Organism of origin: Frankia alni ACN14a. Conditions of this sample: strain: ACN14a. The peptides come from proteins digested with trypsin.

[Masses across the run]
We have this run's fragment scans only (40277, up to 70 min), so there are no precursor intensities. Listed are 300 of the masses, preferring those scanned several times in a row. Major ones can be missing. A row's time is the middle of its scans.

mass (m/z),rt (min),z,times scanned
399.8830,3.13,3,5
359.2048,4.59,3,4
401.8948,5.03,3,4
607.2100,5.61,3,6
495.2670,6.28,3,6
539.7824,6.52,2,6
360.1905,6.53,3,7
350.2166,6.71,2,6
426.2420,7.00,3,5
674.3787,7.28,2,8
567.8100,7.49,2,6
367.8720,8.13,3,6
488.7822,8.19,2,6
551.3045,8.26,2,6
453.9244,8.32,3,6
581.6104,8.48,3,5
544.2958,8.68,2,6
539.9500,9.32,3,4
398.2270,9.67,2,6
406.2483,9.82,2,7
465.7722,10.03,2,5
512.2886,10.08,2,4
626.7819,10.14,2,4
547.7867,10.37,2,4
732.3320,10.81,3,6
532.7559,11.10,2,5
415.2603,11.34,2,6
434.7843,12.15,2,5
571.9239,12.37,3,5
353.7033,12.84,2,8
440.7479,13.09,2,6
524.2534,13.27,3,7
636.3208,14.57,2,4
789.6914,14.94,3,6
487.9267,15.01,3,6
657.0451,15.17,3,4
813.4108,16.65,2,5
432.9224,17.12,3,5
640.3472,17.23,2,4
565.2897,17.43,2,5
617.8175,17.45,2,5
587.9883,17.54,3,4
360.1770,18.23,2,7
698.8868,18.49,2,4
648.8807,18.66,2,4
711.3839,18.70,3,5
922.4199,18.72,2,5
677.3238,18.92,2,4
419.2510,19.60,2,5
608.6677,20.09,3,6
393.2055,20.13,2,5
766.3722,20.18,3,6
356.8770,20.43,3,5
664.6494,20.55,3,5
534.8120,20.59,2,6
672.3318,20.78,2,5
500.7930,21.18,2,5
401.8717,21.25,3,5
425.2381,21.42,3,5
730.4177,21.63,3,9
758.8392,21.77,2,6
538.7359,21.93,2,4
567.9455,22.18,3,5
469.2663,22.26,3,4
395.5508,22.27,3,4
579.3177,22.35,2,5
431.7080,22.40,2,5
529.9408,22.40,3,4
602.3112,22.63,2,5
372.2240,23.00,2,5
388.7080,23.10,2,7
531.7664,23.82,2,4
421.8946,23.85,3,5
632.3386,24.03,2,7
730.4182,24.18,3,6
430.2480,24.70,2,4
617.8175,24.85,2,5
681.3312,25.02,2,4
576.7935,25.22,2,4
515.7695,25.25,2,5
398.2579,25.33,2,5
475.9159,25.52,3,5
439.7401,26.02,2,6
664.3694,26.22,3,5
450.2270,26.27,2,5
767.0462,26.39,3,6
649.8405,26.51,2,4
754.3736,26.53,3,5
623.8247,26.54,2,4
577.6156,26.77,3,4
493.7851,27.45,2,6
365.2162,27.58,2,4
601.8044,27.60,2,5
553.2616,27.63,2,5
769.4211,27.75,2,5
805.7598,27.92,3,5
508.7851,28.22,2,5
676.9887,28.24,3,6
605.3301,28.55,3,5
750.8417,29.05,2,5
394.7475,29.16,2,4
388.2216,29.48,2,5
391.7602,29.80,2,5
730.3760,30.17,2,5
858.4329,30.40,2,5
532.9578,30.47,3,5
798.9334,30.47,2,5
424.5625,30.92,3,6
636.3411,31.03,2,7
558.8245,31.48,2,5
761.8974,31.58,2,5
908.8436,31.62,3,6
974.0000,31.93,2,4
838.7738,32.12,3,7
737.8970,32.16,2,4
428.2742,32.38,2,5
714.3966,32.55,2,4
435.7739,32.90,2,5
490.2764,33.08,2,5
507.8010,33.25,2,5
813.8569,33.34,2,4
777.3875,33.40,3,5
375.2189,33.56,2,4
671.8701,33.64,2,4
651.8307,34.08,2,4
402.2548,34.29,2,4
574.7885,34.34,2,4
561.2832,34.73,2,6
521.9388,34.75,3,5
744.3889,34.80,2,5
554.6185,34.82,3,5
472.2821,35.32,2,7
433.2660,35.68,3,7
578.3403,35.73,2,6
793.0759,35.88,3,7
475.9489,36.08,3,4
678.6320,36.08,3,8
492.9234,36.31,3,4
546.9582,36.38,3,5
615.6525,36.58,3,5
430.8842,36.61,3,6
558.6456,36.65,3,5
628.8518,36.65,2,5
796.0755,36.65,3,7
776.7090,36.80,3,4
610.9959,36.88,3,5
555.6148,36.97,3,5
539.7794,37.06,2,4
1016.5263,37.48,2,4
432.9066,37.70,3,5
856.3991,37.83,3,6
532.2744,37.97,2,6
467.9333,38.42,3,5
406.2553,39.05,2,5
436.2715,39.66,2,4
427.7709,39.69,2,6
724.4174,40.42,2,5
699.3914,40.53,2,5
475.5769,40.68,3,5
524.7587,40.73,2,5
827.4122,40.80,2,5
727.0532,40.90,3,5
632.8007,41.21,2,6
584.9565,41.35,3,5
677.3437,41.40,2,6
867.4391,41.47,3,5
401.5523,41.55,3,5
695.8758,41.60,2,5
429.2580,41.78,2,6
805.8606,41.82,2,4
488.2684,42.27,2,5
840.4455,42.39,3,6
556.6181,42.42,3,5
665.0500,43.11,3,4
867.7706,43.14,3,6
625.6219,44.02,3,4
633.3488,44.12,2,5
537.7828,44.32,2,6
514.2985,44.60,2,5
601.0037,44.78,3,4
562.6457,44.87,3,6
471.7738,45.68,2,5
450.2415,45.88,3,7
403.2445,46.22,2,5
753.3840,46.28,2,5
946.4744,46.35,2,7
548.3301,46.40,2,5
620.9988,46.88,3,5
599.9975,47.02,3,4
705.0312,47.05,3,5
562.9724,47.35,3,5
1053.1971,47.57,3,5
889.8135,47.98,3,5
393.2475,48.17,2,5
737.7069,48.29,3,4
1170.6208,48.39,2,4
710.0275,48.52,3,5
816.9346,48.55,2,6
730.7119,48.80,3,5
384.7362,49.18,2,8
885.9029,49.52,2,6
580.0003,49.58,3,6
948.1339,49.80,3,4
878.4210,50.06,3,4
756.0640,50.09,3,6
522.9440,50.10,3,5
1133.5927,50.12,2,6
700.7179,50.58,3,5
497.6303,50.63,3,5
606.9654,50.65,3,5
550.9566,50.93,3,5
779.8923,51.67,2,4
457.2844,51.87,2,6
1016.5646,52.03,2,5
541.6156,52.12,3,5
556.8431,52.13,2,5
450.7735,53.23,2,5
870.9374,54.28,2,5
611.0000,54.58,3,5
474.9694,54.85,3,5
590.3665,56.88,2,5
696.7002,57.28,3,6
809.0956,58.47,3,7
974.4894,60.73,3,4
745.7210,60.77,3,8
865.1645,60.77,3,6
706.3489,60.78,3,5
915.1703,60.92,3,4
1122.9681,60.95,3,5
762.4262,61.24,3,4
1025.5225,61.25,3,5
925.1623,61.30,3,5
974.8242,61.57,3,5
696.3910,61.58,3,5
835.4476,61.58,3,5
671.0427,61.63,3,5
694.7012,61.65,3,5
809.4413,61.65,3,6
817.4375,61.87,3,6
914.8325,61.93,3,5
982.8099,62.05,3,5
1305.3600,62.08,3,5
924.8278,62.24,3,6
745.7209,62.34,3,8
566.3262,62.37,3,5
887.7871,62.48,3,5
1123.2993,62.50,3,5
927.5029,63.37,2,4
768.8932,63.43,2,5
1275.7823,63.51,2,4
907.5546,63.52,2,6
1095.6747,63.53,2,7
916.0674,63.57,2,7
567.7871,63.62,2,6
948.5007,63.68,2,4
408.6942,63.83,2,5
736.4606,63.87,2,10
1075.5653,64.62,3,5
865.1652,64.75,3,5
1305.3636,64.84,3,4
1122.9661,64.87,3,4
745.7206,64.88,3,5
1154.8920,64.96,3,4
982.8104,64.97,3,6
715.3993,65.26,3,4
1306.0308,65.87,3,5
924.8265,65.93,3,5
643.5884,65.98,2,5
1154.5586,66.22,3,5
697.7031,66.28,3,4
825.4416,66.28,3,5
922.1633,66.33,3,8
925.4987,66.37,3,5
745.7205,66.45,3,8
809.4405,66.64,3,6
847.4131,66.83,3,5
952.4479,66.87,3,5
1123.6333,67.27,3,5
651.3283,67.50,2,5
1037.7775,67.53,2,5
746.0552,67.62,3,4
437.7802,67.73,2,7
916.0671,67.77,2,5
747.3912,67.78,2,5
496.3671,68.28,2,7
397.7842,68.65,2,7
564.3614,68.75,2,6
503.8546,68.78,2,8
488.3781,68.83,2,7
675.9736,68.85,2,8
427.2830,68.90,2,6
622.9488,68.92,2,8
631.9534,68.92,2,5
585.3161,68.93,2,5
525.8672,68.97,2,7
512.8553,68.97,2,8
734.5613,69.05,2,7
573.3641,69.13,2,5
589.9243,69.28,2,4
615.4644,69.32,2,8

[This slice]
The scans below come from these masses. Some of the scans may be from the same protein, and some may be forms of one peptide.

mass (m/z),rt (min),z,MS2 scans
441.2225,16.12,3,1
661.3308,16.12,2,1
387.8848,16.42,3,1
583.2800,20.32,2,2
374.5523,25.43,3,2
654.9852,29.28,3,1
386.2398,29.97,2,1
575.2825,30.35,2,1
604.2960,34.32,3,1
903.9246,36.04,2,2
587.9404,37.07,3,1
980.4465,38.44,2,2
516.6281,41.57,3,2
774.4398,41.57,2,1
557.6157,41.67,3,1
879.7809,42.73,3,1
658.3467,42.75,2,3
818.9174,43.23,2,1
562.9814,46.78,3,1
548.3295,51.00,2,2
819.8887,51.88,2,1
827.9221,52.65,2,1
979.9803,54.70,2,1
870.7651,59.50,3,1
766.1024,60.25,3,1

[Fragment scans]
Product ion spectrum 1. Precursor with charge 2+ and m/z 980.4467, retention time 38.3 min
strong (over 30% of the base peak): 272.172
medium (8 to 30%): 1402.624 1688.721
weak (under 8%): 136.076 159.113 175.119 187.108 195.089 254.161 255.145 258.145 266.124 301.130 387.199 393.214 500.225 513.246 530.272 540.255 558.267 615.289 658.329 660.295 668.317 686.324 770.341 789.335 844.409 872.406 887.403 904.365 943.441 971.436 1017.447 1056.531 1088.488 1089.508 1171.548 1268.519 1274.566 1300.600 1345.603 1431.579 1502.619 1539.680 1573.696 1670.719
Annotated peaks: y1 = 175.119, y2 = 272.172, y3 = 387.199, y6 = 660.295, y7 = 789.335, y8 = 904.365, y9 = 1017.447, y10 = 1088.488, y11 = 1274.566, y12 = 1345.603, y13 = 1402.624, y14 = 1539.680, y14^2 = 770.341, y16^2 = 887.403, b2 = 187.108, b3 = 258.145, b5 = 558.267, b6 = 615.289, b7 = 686.324, b8 = 872.406, b9 = 943.441, b10 = 1056.531, b11 = 1171.548, b12 = 1300.600, b15 = 1573.696, b16 = 1688.721, y2-H2O = 254.161, y2-NH3 = 255.145, y9-H2O^2 = 500.225, b5-H2O = 540.255, b7-H2O = 668.317, b16-H2O = 1670.719, a2 = 159.113, a5 = 530.272, a7 = 658.329, a8 = 844.409, prec-H2O^2 = 971.436, int HG = 195.089, int HGA = 266.124, int YH = 301.130, imm Y = 136.076
Candidates:
- SVAYHGAWALDEGTDDPR (firm)

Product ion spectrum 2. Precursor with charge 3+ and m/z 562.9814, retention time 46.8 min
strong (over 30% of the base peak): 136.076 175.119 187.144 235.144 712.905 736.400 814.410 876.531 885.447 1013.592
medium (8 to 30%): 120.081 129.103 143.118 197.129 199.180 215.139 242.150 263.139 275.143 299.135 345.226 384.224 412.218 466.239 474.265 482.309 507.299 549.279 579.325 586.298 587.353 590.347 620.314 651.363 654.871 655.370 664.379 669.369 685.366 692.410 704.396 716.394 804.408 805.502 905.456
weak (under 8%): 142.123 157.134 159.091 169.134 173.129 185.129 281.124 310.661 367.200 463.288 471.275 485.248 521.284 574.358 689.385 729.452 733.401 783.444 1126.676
Annotated peaks: y1 = 175.119, y3 = 466.239, y4 = 579.325, y5 = 692.410, y6 = 805.502, y7 = 876.531, y8 = 1013.592, y8^2 = 507.299, y9 = 1126.676, y11^2 = 664.379, y12^2 = 712.905, b2 = 263.139, y11-H2O^2 = 655.370, y12-NH3^2 = 704.396, a2 = 235.144, int AI-CO = 157.134, int AI = 185.129, int PSN-H2O = 281.124, int PSN = 299.135, int PSNL = 412.218, int PSNLH = 549.279, int PSNLHA = 620.314, imm Y = 136.076
Candidates:
- VYPSNLHAILLYQR (firm)
Another precursor seems to contribute: GAIAEVTFRY (2+), giving b3 = 242.150, y3 = 485.248, y4 = 586.298, y5 = 685.366, y6 = 814.410, y7 = 885.447

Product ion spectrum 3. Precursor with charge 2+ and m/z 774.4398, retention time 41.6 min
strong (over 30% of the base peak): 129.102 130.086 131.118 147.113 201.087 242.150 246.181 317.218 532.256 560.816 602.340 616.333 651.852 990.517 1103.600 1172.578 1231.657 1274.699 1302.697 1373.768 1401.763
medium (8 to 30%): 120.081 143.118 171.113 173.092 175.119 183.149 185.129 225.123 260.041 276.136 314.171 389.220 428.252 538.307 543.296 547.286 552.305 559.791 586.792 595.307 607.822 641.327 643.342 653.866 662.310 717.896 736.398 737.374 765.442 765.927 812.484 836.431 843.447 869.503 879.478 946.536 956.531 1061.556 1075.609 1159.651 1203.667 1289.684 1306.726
Annotated peaks: y1 = 147.113, y2 = 246.181, y3 = 317.218, y7 = 736.398, y9 = 946.536, y11 = 1159.651, y12 = 1306.726, y12^2 = 653.866, y13^2 = 717.896, b2 = 242.150, b3 = 389.220, b5 = 602.340, b7 = 812.484, b8 = 869.503, b9 = 956.531, b10 = 1103.600, b10^2 = 552.305, b11 = 1231.657, b11^2 = 616.333, b12 = 1302.697, b12^2 = 651.852, b13 = 1401.763, y1-H2O = 129.102, y1-NH3 = 130.086, y4-NH3 = 428.252, b2-NH3 = 225.123, b10-H2O^2 = 543.296, b11-NH3^2 = 607.822, b12-NH3^2 = 643.342, a10 = 1075.609, a11 = 1203.667, a12 = 1274.699, a13 = 1373.768, prec-NH3^2 = 765.927, int IG-CO = 143.118, int IG = 171.113, int QF = 276.136, imm F = 120.081
Candidates:
- LQFGRPIGSFQAVK (firm)

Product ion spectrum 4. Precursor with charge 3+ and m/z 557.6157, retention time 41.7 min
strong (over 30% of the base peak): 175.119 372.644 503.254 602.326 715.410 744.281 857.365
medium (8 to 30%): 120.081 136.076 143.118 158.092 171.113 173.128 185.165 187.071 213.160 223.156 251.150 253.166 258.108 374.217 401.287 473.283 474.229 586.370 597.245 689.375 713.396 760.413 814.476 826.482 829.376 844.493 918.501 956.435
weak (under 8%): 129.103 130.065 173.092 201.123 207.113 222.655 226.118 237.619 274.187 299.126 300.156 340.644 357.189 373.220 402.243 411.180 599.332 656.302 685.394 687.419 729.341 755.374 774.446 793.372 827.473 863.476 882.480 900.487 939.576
Annotated peaks: y1 = 175.119, y3 = 374.217, y4 = 503.254, y5 = 602.326, y6 = 715.410, y7 = 814.476, b2 = 251.150, b3 = 411.180, b5 = 597.245, b5^2 = 299.126, b6 = 744.281, b6^2 = 372.644, b7 = 857.365, b8 = 956.435, y1-NH3 = 158.092, y3-NH3 = 357.189, a2 = 223.156, int LV-CO = 185.165, int AD = 187.071, int LV = 213.160, int EQ = 258.108
Candidates:
- HLC[+57.0215]ADM[+15.9949]LVLVEQAR (firm)

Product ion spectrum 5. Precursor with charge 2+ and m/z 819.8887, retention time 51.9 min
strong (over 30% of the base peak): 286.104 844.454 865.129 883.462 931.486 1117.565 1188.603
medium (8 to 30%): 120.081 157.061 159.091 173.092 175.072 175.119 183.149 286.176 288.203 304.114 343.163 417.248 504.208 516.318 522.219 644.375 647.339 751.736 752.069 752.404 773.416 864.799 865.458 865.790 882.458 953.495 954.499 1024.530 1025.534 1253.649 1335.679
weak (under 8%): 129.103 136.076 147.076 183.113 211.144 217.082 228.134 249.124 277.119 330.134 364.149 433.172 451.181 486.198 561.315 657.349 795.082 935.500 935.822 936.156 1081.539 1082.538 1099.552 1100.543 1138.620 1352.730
Annotated peaks: y1 = 175.119, y2 = 288.203, y3 = 417.248, y4 = 516.318, y5 = 644.375, y6 = 773.416, y7 = 844.454, y8 = 931.486, y9 = 1117.565, y10 = 1188.603, y11 = 1335.679, b2 = 175.072, b3 = 304.114, b4 = 451.181, b5 = 522.219, y9-H2O = 1099.552, y9-NH3 = 1100.543, b2-H2O = 157.061, b3-H2O = 286.104, b4-H2O = 433.172, b5-H2O = 504.208, a2 = 147.076, int SE = 217.082, int QV = 228.134, int EF-CO = 249.124, int EF = 277.119, int SEF = 364.149, imm F = 120.081, imm W = 159.091
Candidates:
- SSEFAWSAEQVELR (firm)

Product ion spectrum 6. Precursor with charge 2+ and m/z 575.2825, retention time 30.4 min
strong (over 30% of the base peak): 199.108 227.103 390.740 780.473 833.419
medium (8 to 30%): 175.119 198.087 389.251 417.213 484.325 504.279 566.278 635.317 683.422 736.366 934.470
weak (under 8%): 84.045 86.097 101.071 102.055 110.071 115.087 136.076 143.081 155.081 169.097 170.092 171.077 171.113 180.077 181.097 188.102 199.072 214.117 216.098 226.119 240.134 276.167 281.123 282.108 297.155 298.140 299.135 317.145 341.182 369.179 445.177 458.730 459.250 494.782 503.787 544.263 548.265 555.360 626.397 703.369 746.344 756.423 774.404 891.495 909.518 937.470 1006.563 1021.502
Annotated peaks: y1 = 175.119, y2 = 276.167, y3 = 389.251, y4 = 504.279, y5 = 635.317, y6 = 736.366, y7 = 833.419, y7^2 = 417.213, y8 = 934.470, y9 = 1021.502, b2 = 216.098, b3 = 317.145, y8-H2O^2 = 458.730, b2-H2O = 198.087, b2-NH3 = 199.072, b3-H2O = 299.135, a1 = 101.071, a2 = 188.102, prec-H2O^2 = 566.278, int PTMD = 445.177, imm Q-NH3 = 84.045, imm L/I = 86.097
Candidates:
- QSTPTMDLTR (firm)
Another precursor seems to contribute: AAPEPGAAPLVR (2+), giving b2 = 143.081, b3 = 240.134, b4 = 369.179, y4 = 484.325, y5 = 555.360, y6 = 626.397, y7 = 683.422, y8 = 780.473, y9 = 909.518, y10 = 1006.563

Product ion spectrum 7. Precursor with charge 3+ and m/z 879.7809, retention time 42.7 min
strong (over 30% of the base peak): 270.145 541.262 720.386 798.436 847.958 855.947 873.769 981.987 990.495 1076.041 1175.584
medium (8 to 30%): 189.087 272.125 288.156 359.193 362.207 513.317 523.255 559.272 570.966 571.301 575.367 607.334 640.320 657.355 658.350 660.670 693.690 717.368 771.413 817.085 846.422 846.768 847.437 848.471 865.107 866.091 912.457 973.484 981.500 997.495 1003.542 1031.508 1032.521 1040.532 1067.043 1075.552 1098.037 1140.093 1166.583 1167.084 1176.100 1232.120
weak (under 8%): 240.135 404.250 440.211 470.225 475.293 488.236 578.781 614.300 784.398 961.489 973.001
Annotated peaks: y5 = 513.317, y10^2 = 607.334, y12^2 = 720.386, y13^2 = 798.436, y14^2 = 855.947, y17^2 = 990.495, y19^2 = 1075.552, y20^2 = 1140.093, y21^2 = 1175.584, y22^3 = 817.085, b2 = 189.087, b3 = 288.156, b4 = 359.193, b5 = 488.236, b6 = 559.272, b7 = 658.350, b23^2 = 1232.120, y14-NH3^2 = 847.437, y17-H2O^2 = 981.500, y17-NH3^2 = 981.987, y18-NH3^2 = 1031.508, y19-NH3^2 = 1067.043, y21-H2O^2 = 1166.583, y21-NH3^2 = 1167.084, b3-H2O = 270.145, b5-H2O = 470.225, b6-H2O = 541.262, b7-H2O = 640.320, b16-H2O^2 = 846.422, prec-H2O^3 = 873.769, int AEA = 272.125
Candidates:
- TSVAEAVPGDDRPEWVMQRPLAGR (firm)

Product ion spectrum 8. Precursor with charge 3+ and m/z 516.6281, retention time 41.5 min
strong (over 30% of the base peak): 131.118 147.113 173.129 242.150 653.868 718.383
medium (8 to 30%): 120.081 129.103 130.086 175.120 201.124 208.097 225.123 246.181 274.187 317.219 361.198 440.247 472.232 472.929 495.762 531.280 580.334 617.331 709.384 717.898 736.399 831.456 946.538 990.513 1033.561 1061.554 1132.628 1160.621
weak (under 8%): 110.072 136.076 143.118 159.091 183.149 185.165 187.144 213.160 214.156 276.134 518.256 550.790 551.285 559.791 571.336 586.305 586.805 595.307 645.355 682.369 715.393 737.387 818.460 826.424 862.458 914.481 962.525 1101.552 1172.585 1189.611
Same neutral mass as scan 3, at another charge and at about the same time. The peaks in common include that scan's b2, y1, y2, y3, y7, y9, y12^2 and y13^2.
Annotated peaks: y1 = 147.113, y2 = 246.181, y3 = 317.219, y7 = 736.399, y9 = 946.538, y11^2 = 580.334, y12^2 = 653.868, y13^2 = 717.898, b2 = 242.150, y1-H2O = 129.103, y1-NH3 = 130.086, y7-H2O = 718.383, y12-NH3^2 = 645.355, y13-NH3^2 = 709.384, b2-NH3 = 225.123, b6-NH3 = 682.369, a2 = 214.156, int QF = 276.134, int FGR = 361.198, imm F = 120.081
Candidates:
- LQFGRPIGSFQAVK (firm)

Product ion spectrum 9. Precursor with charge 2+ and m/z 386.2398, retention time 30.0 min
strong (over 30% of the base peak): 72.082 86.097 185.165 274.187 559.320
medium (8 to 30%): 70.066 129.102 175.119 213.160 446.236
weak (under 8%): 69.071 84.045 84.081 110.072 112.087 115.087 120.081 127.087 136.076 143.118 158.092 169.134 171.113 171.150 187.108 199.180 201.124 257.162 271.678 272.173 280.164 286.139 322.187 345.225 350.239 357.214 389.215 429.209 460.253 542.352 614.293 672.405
Annotated peaks: y1 = 175.119, y2 = 274.187, y3 = 389.215, y4 = 446.236, y5 = 559.320, y5^2 = 280.164, y6 = 672.405, b2 = 213.160, y1-NH3 = 158.092, y2-NH3 = 257.162, y4-NH3 = 429.209, a2 = 185.165, int IG-CO = 143.118, int IG = 171.113, int IGD = 286.139, imm V = 72.082, imm L/I = 86.097, imm R-NH3 = 112.087
Candidates:
- VIIGDVR (firm)

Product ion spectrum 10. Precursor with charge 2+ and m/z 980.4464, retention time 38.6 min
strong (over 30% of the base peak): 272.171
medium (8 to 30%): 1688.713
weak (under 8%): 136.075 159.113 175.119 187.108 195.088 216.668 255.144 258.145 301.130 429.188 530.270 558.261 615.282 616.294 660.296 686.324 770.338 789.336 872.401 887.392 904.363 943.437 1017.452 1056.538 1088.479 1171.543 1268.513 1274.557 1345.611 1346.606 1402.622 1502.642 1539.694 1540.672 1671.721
Same precursor as scan 1 and at about the same time. The peaks in common include scan 1's y9, y10, y11, y12, y13, y14, y14^2 and y16^2.
Annotated peaks: y1 = 175.119, y2 = 272.171, y6 = 660.296, y7 = 789.336, y8 = 904.363, y9 = 1017.452, y10 = 1088.479, y11 = 1274.557, y12 = 1345.611, y13 = 1402.622, y14 = 1539.694, y14^2 = 770.338, y16^2 = 887.392, b2 = 187.108, b3 = 258.145, b5 = 558.261, b6 = 615.282, b7 = 686.324, b8 = 872.401, b9 = 943.437, b10 = 1056.538, b11 = 1171.543, b16 = 1688.713, y2-NH3 = 255.144, a2 = 159.113, a5 = 530.270, int HG = 195.088, int YH = 301.130, int AYHG = 429.188, imm Y = 136.075, y12 iso1 = 1346.606
Candidates:
- SVAYHGAWALDEGTDDPR (firm)

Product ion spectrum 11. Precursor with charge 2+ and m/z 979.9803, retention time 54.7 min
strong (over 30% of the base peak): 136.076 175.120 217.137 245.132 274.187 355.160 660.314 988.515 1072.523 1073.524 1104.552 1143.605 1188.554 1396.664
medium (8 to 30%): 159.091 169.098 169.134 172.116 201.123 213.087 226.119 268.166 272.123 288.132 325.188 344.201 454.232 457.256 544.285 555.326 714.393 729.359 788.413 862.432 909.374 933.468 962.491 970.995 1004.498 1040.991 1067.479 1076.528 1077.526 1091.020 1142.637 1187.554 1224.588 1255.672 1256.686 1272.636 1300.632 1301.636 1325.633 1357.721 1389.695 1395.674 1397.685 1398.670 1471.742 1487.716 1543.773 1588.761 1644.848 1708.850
Annotated peaks: y1 = 175.120, y10 = 1072.523, y11 = 1187.554, y12 = 1300.632, b3 = 272.123, b5-H2O = 454.232, imm W = 159.091, y10 iso1 = 1073.524, y11 iso1 = 1188.554, y12 iso1 = 1301.636
Candidates:
- EAAVTWLDPEQVAAAC[+57.0215]AR selected as M+1 (tentative)

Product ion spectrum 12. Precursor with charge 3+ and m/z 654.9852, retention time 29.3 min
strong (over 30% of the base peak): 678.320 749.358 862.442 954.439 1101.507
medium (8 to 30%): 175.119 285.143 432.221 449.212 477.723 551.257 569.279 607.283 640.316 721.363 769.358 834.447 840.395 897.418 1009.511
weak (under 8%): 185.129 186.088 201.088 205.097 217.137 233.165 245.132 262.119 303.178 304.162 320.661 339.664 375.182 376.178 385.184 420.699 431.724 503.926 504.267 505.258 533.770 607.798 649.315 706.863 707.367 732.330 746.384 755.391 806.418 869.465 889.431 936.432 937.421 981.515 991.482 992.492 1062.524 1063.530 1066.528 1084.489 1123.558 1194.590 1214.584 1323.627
Annotated peaks: y1 = 175.119, y2 = 304.162, y3 = 432.221, y4 = 569.279, y4^2 = 285.143, y5 = 640.316, y5^2 = 320.661, y6 = 769.358, y6^2 = 385.184, y7 = 840.395, y7^2 = 420.699, y8 = 897.418, y8^2 = 449.212, y9 = 954.439, y9^2 = 477.723, y10 = 1101.507, y10^2 = 551.257, y11 = 1214.584, y11^2 = 607.798, b5 = 607.283, b6 = 678.320, b6^2 = 339.664, b7 = 749.358, b7^2 = 375.182, b8 = 862.442, b8^2 = 431.724, b9 = 1009.511, b9^2 = 505.258, b10 = 1066.528, b10^2 = 533.770, b11 = 1123.558, b12 = 1194.590, b13 = 1323.627, y6-H2O^2 = 376.178, y9-H2O = 936.432, y9-NH3 = 937.421, y10-NH3 = 1084.489, b7-NH3 = 732.330, b9-NH3 = 992.492, a7 = 721.363, a8 = 834.447, a9 = 981.515, prec-NH3^3 = 649.315, int AL = 185.129, int GGA = 186.088, int AE = 201.088, int FG = 205.097, int FGG = 262.119
Candidates:
- RAYTDAALFGGAEAHQER (firm)

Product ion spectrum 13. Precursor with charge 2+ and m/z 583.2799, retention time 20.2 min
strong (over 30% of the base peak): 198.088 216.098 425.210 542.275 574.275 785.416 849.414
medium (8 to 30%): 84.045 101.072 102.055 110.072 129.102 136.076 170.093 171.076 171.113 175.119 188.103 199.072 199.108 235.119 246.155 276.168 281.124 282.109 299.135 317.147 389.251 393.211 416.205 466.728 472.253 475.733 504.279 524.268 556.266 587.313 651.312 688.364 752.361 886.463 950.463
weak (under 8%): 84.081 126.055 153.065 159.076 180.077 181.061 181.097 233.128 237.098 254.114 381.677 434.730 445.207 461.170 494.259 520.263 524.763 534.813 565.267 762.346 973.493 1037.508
Compared with scan 6, this peptide measures about 15.99 Da heavier. The peaks in common include that scan's b2, b3, y1, y2, y3 and y4. Shifted by that mass, divided by the ion's charge: scan 6's y5 to 651.312, y6 to 752.361, y7 to 849.414, y7^2 to 425.210, y8 to 950.463.
Annotated peaks: y1 = 175.119, y2 = 276.168, y3 = 389.251, y4 = 504.279, y5 = 651.312, y6 = 752.361, y7 = 849.414, y7^2 = 425.210, y8 = 950.463, y8^2 = 475.733, b2 = 216.098, b3 = 317.147, y5-CH4SO = 587.313, y6-CH4SO = 688.364, y7-CH4SO = 785.416, y7-CH4SO^2 = 393.211, y7-H2O^2 = 416.205, y8-CH4SO = 886.463, y8-H2O^2 = 466.728, y9-CH4SO = 973.493, b2-H2O = 198.088, b2-NH3 = 199.072, b3-H2O = 299.135, a1 = 101.072, a2 = 188.103, prec-H2O^2 = 574.275, int TP-CO = 171.113, int TP-H2O = 181.097, int TP = 199.108, int PTM[+15.9949]D = 461.170, imm Q-NH3 = 84.045
Candidates:
- QSTPTM[+15.9949]DLTR (firm)

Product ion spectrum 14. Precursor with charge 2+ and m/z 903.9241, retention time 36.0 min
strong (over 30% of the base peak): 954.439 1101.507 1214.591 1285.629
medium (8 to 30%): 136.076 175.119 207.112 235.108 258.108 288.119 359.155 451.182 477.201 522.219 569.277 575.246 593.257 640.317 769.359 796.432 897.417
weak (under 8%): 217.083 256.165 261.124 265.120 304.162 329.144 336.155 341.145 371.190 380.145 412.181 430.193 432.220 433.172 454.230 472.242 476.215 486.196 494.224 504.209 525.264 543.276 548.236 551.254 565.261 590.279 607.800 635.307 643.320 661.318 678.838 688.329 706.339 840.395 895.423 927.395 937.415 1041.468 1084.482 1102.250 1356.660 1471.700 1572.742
Compared with scan 12, the neutral mass is about 156.10 Da lighter. The peaks in common include that scan's y6, y7, y8, y9, y10, y10^2, y11 and y11^2. Moved by the same mass: scan 12's b5 to 451.182 (b4 here), b6 to 522.219 (b5 here), b7 to 593.257 (b6 here), b8 to 706.339 (b7 here).
Annotated peaks: y1 = 175.119, y2 = 304.162, y3 = 432.220, y4 = 569.277, y5 = 640.317, y6 = 769.359, y7 = 840.395, y8 = 897.417, y9 = 954.439, y10 = 1101.507, y10^2 = 551.254, y11 = 1214.591, y11^2 = 607.800, y12 = 1285.629, y12^2 = 643.320, y13 = 1356.660, y13^2 = 678.838, y14 = 1471.700, y15 = 1572.742, b2 = 235.108, b3 = 336.155, b4 = 451.182, b5 = 522.219, b6 = 593.257, b7 = 706.339, y9-NH3 = 937.415, y10-NH3 = 1084.482, b4-H2O = 433.172, b5-H2O = 504.209, b6-H2O = 575.246, a2 = 207.112, a5 = 494.224, a6 = 565.261, int TD = 217.083, int AAL = 256.165, int QE = 258.108, int YT = 265.120, int TDA = 288.119, int GAEA = 329.144, int TDAA = 359.155, int DAAL = 371.190, int YTD = 380.145, imm Y = 136.076
Candidates:
- AYTDAALFGGAEAHQER (firm)

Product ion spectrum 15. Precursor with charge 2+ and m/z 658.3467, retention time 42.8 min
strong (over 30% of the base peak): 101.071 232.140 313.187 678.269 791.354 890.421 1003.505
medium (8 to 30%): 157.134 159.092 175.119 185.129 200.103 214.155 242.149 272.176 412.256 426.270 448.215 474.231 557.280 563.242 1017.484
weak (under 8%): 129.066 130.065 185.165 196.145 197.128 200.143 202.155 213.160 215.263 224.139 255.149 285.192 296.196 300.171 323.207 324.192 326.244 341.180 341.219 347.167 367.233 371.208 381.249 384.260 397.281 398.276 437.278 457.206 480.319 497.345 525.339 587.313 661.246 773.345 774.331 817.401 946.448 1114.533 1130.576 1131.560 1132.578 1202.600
Annotated peaks: y1 = 175.119, y2 = 232.140, y3 = 347.167, y4 = 448.215, y5 = 563.242, y6 = 678.269, y7 = 791.354, y8 = 890.421, y9 = 1003.505, y10 = 1131.560, y11 = 1202.600, b2 = 185.129, b3 = 313.187, b4 = 426.270, b5 = 525.339, y6-NH3 = 661.246, y7-H2O = 773.345, y7-NH3 = 774.331, y10-NH3 = 1114.533, y10-H2O^2 = 557.280, a2 = 157.134, a3 = 285.192, a4 = 398.276, a5 = 497.345, int LV-CO = 185.165, int AQ = 200.103, int LV = 213.160, int QL-CO = 214.155, int QL = 242.149, int LVL = 326.244, int QLV = 341.219, int AQLV = 412.256, imm Q = 101.071
Candidates:
- LAQLVLDDTDGR (firm)

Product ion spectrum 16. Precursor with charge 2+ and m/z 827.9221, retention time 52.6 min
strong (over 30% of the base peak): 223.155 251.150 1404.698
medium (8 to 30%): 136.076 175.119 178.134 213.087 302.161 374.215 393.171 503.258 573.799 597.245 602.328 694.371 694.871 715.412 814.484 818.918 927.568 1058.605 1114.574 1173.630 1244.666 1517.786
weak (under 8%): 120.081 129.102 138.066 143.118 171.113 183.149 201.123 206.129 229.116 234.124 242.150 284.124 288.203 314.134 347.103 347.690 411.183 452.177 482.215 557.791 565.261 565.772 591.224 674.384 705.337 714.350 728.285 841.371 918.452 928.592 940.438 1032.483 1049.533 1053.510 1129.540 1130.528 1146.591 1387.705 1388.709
Against scan 4, this peptide measures about 16.00 Da lighter. Shared peaks include that scan's b3, b5, y1, y3, y4, y5, y6 and y7. Shifted by that mass: scan 4's b6 to 728.285, b7 to 841.371, b8 to 940.438.
Annotated peaks: y1 = 175.119, y3 = 374.215, y4 = 503.258, y5 = 602.328, y6 = 715.412, y7 = 814.484, y8 = 927.568, y9 = 1058.605, y10 = 1173.630, y11 = 1244.666, y12 = 1404.698, y13 = 1517.786, b2 = 251.150, b3 = 411.183, b4 = 482.215, b5 = 597.245, b6 = 728.285, b7 = 841.371, b8 = 940.438, b3-H2O = 393.171, a2 = 223.155, prec-H2O^2 = 818.918, int C[+57.0215]AD = 347.103
Candidates:
- HLC[+57.0215]ADMLVLVEQAR (firm)

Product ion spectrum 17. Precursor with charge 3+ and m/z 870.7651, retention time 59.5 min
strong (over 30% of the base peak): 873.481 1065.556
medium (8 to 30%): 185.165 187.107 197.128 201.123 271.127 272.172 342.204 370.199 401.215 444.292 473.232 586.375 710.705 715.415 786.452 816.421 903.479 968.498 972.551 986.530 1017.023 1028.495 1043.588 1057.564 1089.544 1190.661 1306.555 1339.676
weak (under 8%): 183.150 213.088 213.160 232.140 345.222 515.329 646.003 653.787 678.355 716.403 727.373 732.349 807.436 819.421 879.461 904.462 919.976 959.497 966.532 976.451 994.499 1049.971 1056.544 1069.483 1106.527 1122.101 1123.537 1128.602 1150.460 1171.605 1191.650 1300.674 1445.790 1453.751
Annotated peaks: y4 = 444.292, y5 = 515.329, y6 = 586.375, y7 = 715.415, y8 = 786.452, y9 = 873.481, y10 = 972.551, y11 = 1043.588, y12 = 1190.661, b12 = 1150.460, b14 = 1306.555, b14^2 = 653.787, a2 = 187.107
Candidates:
- DVDGDKDGYGGAVGLFAVSAEAAGLVR selected as M+1 (good)

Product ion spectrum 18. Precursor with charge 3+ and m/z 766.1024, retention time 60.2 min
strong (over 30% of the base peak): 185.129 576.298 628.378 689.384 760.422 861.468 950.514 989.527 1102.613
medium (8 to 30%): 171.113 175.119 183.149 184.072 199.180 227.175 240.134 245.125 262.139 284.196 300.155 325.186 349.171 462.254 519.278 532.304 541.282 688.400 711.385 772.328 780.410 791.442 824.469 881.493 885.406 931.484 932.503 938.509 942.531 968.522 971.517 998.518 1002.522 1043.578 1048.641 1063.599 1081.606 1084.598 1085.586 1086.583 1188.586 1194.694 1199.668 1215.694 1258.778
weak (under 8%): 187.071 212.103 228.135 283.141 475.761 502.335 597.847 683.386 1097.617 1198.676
Annotated peaks: y2 = 262.139, y3 = 349.171, y4 = 462.254, y5 = 519.278, y6 = 576.298, y7 = 689.384, y8 = 760.422, y9 = 861.468, y10 = 932.503, y11 = 989.527, y12 = 1102.613, y13 = 1215.694, b2 = 185.129, b3 = 284.196, b7 = 711.385, b8 = 824.469, b9 = 881.493, b10 = 968.522, b11 = 1081.606, b12 = 1194.694, y11-H2O = 971.517, y12-H2O = 1084.598, y12-NH3 = 1085.586, y13-NH3 = 1198.676, b10-H2O = 950.514, b11-H2O = 1063.599, a7 = 683.386, int LG = 171.113, int LL-CO = 199.180, int LL = 227.175, int LGG = 228.135, y12-NH3 iso1 = 1086.583
Candidates:
- ALVC[+57.0215]GPLLGSIILGATALGGLSDK (firm)

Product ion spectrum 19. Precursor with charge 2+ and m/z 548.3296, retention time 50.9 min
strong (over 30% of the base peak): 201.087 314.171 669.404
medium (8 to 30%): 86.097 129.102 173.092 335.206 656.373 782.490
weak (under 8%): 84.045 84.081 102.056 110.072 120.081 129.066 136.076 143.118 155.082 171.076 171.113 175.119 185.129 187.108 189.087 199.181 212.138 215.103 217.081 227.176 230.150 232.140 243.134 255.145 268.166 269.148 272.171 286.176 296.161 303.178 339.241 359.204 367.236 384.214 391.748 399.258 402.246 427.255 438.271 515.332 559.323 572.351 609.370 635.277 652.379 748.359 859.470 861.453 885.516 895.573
Annotated peaks: y1 = 175.119, y2 = 232.140, y3 = 303.178, y4 = 402.246, y5 = 515.332, y6 = 572.351, y7 = 669.404, y7^2 = 335.206, y8 = 782.490, y8^2 = 391.748, y9 = 895.573, b2 = 201.087, b3 = 314.171, b4 = 427.255, y7-NH3 = 652.379, b3-H2O = 296.161, a2 = 173.092, a3 = 286.176, a4 = 399.258, int AG = 129.066, int GL-CO = 143.118, int PG = 155.082, int GL = 171.113, int LL-CO = 199.181, int LL = 227.176, int EL = 243.134, int LPG = 268.166, int PGLV = 367.236, int PGLVA = 438.271, imm E-H2O = 84.045, imm L/I = 86.097, imm E = 102.056
Candidates:
- AELLPGLVAGR (firm)

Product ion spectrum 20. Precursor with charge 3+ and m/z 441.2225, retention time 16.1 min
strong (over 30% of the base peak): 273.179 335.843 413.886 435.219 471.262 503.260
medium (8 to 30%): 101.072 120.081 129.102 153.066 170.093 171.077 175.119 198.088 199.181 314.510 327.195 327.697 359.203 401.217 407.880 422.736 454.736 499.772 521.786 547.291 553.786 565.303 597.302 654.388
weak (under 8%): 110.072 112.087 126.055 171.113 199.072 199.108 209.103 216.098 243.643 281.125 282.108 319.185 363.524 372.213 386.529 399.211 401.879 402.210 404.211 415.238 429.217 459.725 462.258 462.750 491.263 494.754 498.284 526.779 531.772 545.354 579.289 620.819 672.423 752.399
Against scan 13, the neutral mass is about 156.10 Da heavier. Recurring here: that scan's b2 and y1. Moved by the same mass, divided by the ion's charge: that scan's y3 to 545.354 (y4 here), y7^2 to 503.260 (y8^2 here), y8^2 to 553.786 (y9^2 here).
Annotated peaks: y1 = 175.119, y4 = 545.354, y4^2 = 273.179, y6^2 = 404.211, y7^2 = 454.736, y8^2 = 503.260, y8^3 = 335.843, y9^2 = 553.786, y10^2 = 597.302, b2 = 216.098, y3-NH3 = 415.238, y6-CH4SO^2 = 372.213, y7-CH4SO^2 = 422.736, y8-CH4SO^2 = 471.262, y8-NH3^2 = 494.754, y9-CH4SO^2 = 521.786, y10-CH4SO^2 = 565.303, b2-H2O = 198.088, b2-NH3 = 199.072, a1 = 101.072, prec-H2O^3 = 435.219, imm R-NH3 = 112.087
Candidates:
- QSTPTM[+15.9949]DLTRR (firm)

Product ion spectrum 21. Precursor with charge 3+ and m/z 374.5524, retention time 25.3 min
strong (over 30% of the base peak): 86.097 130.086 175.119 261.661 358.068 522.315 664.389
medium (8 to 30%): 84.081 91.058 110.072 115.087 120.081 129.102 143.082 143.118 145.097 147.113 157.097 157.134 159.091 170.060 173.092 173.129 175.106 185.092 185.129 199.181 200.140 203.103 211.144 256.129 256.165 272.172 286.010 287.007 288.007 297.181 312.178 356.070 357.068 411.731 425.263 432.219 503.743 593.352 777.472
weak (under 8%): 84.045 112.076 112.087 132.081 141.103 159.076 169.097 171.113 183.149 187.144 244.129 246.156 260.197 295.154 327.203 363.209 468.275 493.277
Annotated peaks: y1 = 175.119, y2 = 312.178, y3 = 425.263, y4 = 522.315, y4^2 = 261.661, y5 = 593.352, y5^2 = 297.181, y6 = 664.389, y7 = 777.472, b2 = 203.103, y2-NH3 = 295.154, b2-H2O = 185.092, b3-H2O = 256.129, a2 = 175.106, int AA-CO = 115.087, int AP-CO = 141.103, int AA = 143.082, int TA-CO = 145.097, int AL-CO = 157.134, int AP = 169.097, int TA = 173.092, int PL-CO = 183.149, int AL = 185.129, int PL = 211.144, int TAA = 244.129, int AAL = 256.165, int AALA = 327.203, imm L/I = 86.097, imm H = 110.072, imm R-NH3 = 112.087
Candidates:
- TTAALAAPLHR (firm)

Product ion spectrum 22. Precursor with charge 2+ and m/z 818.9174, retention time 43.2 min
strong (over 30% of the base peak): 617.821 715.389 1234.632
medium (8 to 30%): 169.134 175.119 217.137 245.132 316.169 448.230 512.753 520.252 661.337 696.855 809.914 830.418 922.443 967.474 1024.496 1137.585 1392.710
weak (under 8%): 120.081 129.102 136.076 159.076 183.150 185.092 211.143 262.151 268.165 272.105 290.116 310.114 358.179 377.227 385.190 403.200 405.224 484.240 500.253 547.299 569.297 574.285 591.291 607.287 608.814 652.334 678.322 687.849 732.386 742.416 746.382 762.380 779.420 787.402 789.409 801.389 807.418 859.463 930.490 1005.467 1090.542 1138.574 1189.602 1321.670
Annotated peaks: y1 = 175.119, y2 = 262.151, y3 = 448.230, y4 = 547.299, y6 = 715.389, y7 = 830.418, y8 = 967.474, y8^2 = 484.240, y9 = 1024.496, y9^2 = 512.753, y10 = 1137.585, y10^2 = 569.297, y11 = 1234.632, y11^2 = 617.821, y12 = 1321.670, y12^2 = 661.337, y13 = 1392.710, y13^2 = 696.855, y14^2 = 762.380, b2 = 245.132, b3 = 316.169, b4 = 403.200, b5 = 500.253, b8 = 807.418, b9 = 922.443, b11 = 1090.542, b12 = 1189.602, y11-H2O^2 = 608.814, y12-H2O^2 = 652.334, y13-H2O^2 = 687.849, b4-H2O = 385.190, b8-H2O = 789.409, a2 = 217.137, a8 = 779.420, prec-H2O^2 = 809.914, int AS = 159.076, int PL-CO = 183.150, int SP = 185.092, int PL = 211.143, int PLG = 268.165, int MAS-H2O = 272.105, int MAS = 290.116, int GHD = 310.114, int PLGH = 405.224, int PLGHD = 520.252
Candidates:
- LMASPLGHDPAVWSR (firm)

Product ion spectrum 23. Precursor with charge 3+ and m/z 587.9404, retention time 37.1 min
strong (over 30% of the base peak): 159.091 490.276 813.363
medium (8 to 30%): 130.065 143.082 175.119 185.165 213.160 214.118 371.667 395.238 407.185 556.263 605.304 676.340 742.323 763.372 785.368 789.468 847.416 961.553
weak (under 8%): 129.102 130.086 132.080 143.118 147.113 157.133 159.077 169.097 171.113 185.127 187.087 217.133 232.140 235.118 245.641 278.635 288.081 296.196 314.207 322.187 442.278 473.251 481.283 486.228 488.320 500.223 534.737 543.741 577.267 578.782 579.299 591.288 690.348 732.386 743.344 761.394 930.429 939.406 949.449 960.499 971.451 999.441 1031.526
Annotated peaks: y1 = 175.119, y2 = 322.187, y4 = 490.276, y4^2 = 245.641, y5 = 605.304, y6 = 676.340, y7 = 763.372, y8 = 949.449, b4 = 556.263, b4^2 = 278.635, b6 = 742.323, b6^2 = 371.667, b7 = 813.363, b7^2 = 407.185, b8 = 999.441, b8^2 = 500.223, b9^2 = 543.741, y4-NH3 = 473.251, b9-H2O^2 = 534.737, a7 = 785.368, a8 = 971.451, int SA = 159.077, int PA = 169.097, imm W = 159.091
Candidates:
- HRFDEGAWSADPAFR (firm)

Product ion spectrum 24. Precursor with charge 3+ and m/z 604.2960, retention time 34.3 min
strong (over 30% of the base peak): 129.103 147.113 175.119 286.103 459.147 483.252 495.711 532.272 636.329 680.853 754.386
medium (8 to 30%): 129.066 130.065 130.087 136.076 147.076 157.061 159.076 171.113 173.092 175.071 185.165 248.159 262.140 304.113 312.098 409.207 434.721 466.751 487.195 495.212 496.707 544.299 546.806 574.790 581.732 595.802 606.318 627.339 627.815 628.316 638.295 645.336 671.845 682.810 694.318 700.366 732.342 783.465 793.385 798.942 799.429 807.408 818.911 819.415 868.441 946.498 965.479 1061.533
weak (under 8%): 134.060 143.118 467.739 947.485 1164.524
Annotated peaks: y1 = 175.119, y9^2 = 544.299, y10^2 = 645.336, y11^2 = 680.853, y12^2 = 754.386, y13^2 = 818.911, b2 = 175.071, b3 = 304.113, y10-H2O^2 = 636.329, y11-H2O^2 = 671.845, b2-H2O = 157.061, b3-H2O = 286.103, a2 = 147.076, y13^2 iso1 = 819.415
Candidates:
- SSEFAW[+15.9949]SAEQVELRR (tentative)

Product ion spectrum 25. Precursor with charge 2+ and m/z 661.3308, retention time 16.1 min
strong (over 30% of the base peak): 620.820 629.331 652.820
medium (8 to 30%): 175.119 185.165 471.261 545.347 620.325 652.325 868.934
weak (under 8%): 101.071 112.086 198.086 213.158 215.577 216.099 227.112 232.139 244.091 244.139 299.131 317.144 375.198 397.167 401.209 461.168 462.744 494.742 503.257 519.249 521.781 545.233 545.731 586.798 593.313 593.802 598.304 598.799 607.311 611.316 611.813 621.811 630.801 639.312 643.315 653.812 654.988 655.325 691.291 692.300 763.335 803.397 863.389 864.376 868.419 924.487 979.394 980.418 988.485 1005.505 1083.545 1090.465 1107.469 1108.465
The same neutral mass as scan 20, at another charge and at about the same time. Shared peaks include scan 20's b2, y1, y4 and y8^2.
Annotated peaks: y1 = 175.119, y4 = 545.347, y8 = 1005.505, y8^2 = 503.257, b2 = 216.099, b3 = 317.144, y8-NH3 = 988.485, y8-CH4SO^2 = 471.261, y8-NH3^2 = 494.742, b2-H2O = 198.086, b3-H2O = 299.131, b4-NH3 = 397.167, a1 = 101.071, prec-CH4SO^2 = 629.331, prec-H2O^2 = 652.325, prec-NH3^2 = 652.820, int PTM[+15.9949]D = 461.168, imm R-NH3 = 112.086
Candidates:
- QSTPTM[+15.9949]DLTRR (good)

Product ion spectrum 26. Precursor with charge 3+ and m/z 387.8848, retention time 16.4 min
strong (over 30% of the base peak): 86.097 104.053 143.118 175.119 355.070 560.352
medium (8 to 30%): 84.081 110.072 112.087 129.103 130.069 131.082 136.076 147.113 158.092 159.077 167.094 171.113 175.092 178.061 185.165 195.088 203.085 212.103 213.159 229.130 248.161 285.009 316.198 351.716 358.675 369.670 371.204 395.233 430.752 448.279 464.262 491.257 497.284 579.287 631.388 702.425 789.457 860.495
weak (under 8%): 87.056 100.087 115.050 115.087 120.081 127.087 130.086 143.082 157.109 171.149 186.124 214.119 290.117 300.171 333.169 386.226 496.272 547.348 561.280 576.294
Annotated peaks: y1 = 175.119, y5 = 560.352, y6 = 631.388, y6^2 = 316.198, y7 = 702.425, y7^2 = 351.716, y8 = 789.457, y8^2 = 395.233, y9 = 860.495, y9^2 = 430.752, y10^2 = 496.272, b2 = 171.113, y1-H2O = 157.109, y1-NH3 = 158.092, y8-H2O^2 = 386.226, a2 = 143.118, int AA-CO = 115.087, int AS-CO = 131.082, int AA = 143.082, int AS = 159.077, int MA-CO = 175.092, int MA = 203.085, int MAS = 290.117, imm K-NH3 = 84.081, imm M = 104.053, imm R-NH3 = 112.087
Candidates:
- AVMASAAGTVKR (firm)

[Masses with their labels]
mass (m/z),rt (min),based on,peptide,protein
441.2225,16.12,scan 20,QSTPTM[+15.9949]DLTRR,Acyl-CoA dehydrogenase (Q0RTP3)
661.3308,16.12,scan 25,QSTPTM[+15.9949]DLTRR,Acyl-CoA dehydrogenase (Q0RTP3)
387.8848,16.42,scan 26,AVMASAAGTVKR,Aldehyde dehydrogenase (Q0RQX6)
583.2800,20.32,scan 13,QSTPTM[+15.9949]DLTR,Acyl-CoA dehydrogenase (Q0RTP3)
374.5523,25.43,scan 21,TTAALAAPLHR,Acyl-CoA dehydrogenase (Q0RTP3)
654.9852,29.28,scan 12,RAYTDAALFGGAEAHQER,Acyl-CoA dehydrogenase (Q0RTP3)
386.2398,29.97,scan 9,VIIGDVR,Integral membrane protein (Q0RTR0)
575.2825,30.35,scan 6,QSTPTMDLTR,Acyl-CoA dehydrogenase (Q0RTP3)
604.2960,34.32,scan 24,SSEFAW[+15.9949]SAEQVELRR (only a guess),"Acyl-CoA dehydrogenase (Q0RTP3), if the peptide is right"
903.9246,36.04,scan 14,AYTDAALFGGAEAHQER,Acyl-CoA dehydrogenase (Q0RTP3)
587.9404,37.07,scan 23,HRFDEGAWSADPAFR,Aldehyde dehydrogenase (Q0RQX6)
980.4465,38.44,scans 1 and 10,SVAYHGAWALDEGTDDPR,Acyl-CoA dehydrogenase (Q0RTP3)
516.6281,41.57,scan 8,LQFGRPIGSFQAVK,Acyl-CoA dehydrogenase (Q0RTP3)
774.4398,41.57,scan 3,LQFGRPIGSFQAVK,Acyl-CoA dehydrogenase (Q0RTP3)
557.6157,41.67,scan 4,HLC[+57.0215]ADM[+15.9949]LVLVEQAR,Acyl-CoA dehydrogenase (Q0RTP3)
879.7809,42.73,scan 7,TSVAEAVPGDDRPEWVMQRPLAGR,Acetyltransferase (Q0RJI0)
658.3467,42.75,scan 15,LAQLVLDDTDGR,Acyl-CoA dehydrogenase (Q0RTP3)
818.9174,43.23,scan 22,LMASPLGHDPAVWSR,Acyl-CoA dehydrogenase (Q0RTP3)
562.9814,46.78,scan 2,VYPSNLHAILLYQR,Acetyltransferase (Q0RJI0)
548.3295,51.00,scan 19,AELLPGLVAGR,Acyl-CoA dehydrogenase (Q0RTP3)
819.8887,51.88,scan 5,SSEFAWSAEQVELR,Acyl-CoA dehydrogenase (Q0RTP3)
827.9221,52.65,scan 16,HLC[+57.0215]ADMLVLVEQAR,Acyl-CoA dehydrogenase (Q0RTP3)
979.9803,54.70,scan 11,EAAVTWLDPEQVAAAC[+57.0215]AR selected as M+1 (uncertain),"Integral membrane protein (Q0RTR0), if the peptide is right"
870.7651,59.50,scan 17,DVDGDKDGYGGAVGLFAVSAEAAGLVR selected as M+1,Acyl-CoA dehydrogenase (Q0RTP3)
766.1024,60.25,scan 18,ALVC[+57.0215]GPLLGSIILGATALGGLSDK,Acyl-CoA dehydrogenase (Q0RTP3)

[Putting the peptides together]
- Scans 1, 3, 4, 5, 6, 8, 10, 12, 13, 14, 15, 16, 17, 18, 19, 20, 21, 22 and 25: 14 peptides of Acyl-CoA dehydrogenase (FRAAL0379, Q0RTP3). These scans cover residues 2-15, 34-48, 84-107, 111-132, 215-252, 310-355 and 397-426 of its 426 residues. Scan 24 may belong here too.
- Scans 2 and 7: 2 peptides of Acetyltransferase (FRAAL3689, Q0RJI0). These scans cover residues 115-128 and 134-157 of its 164 residues.
- Scans 23 and 26: 2 peptides of Aldehyde dehydrogenase (FRAAL1388, Q0RQX6). These scans cover residues 53-67 and 241-252 of its 485 residues.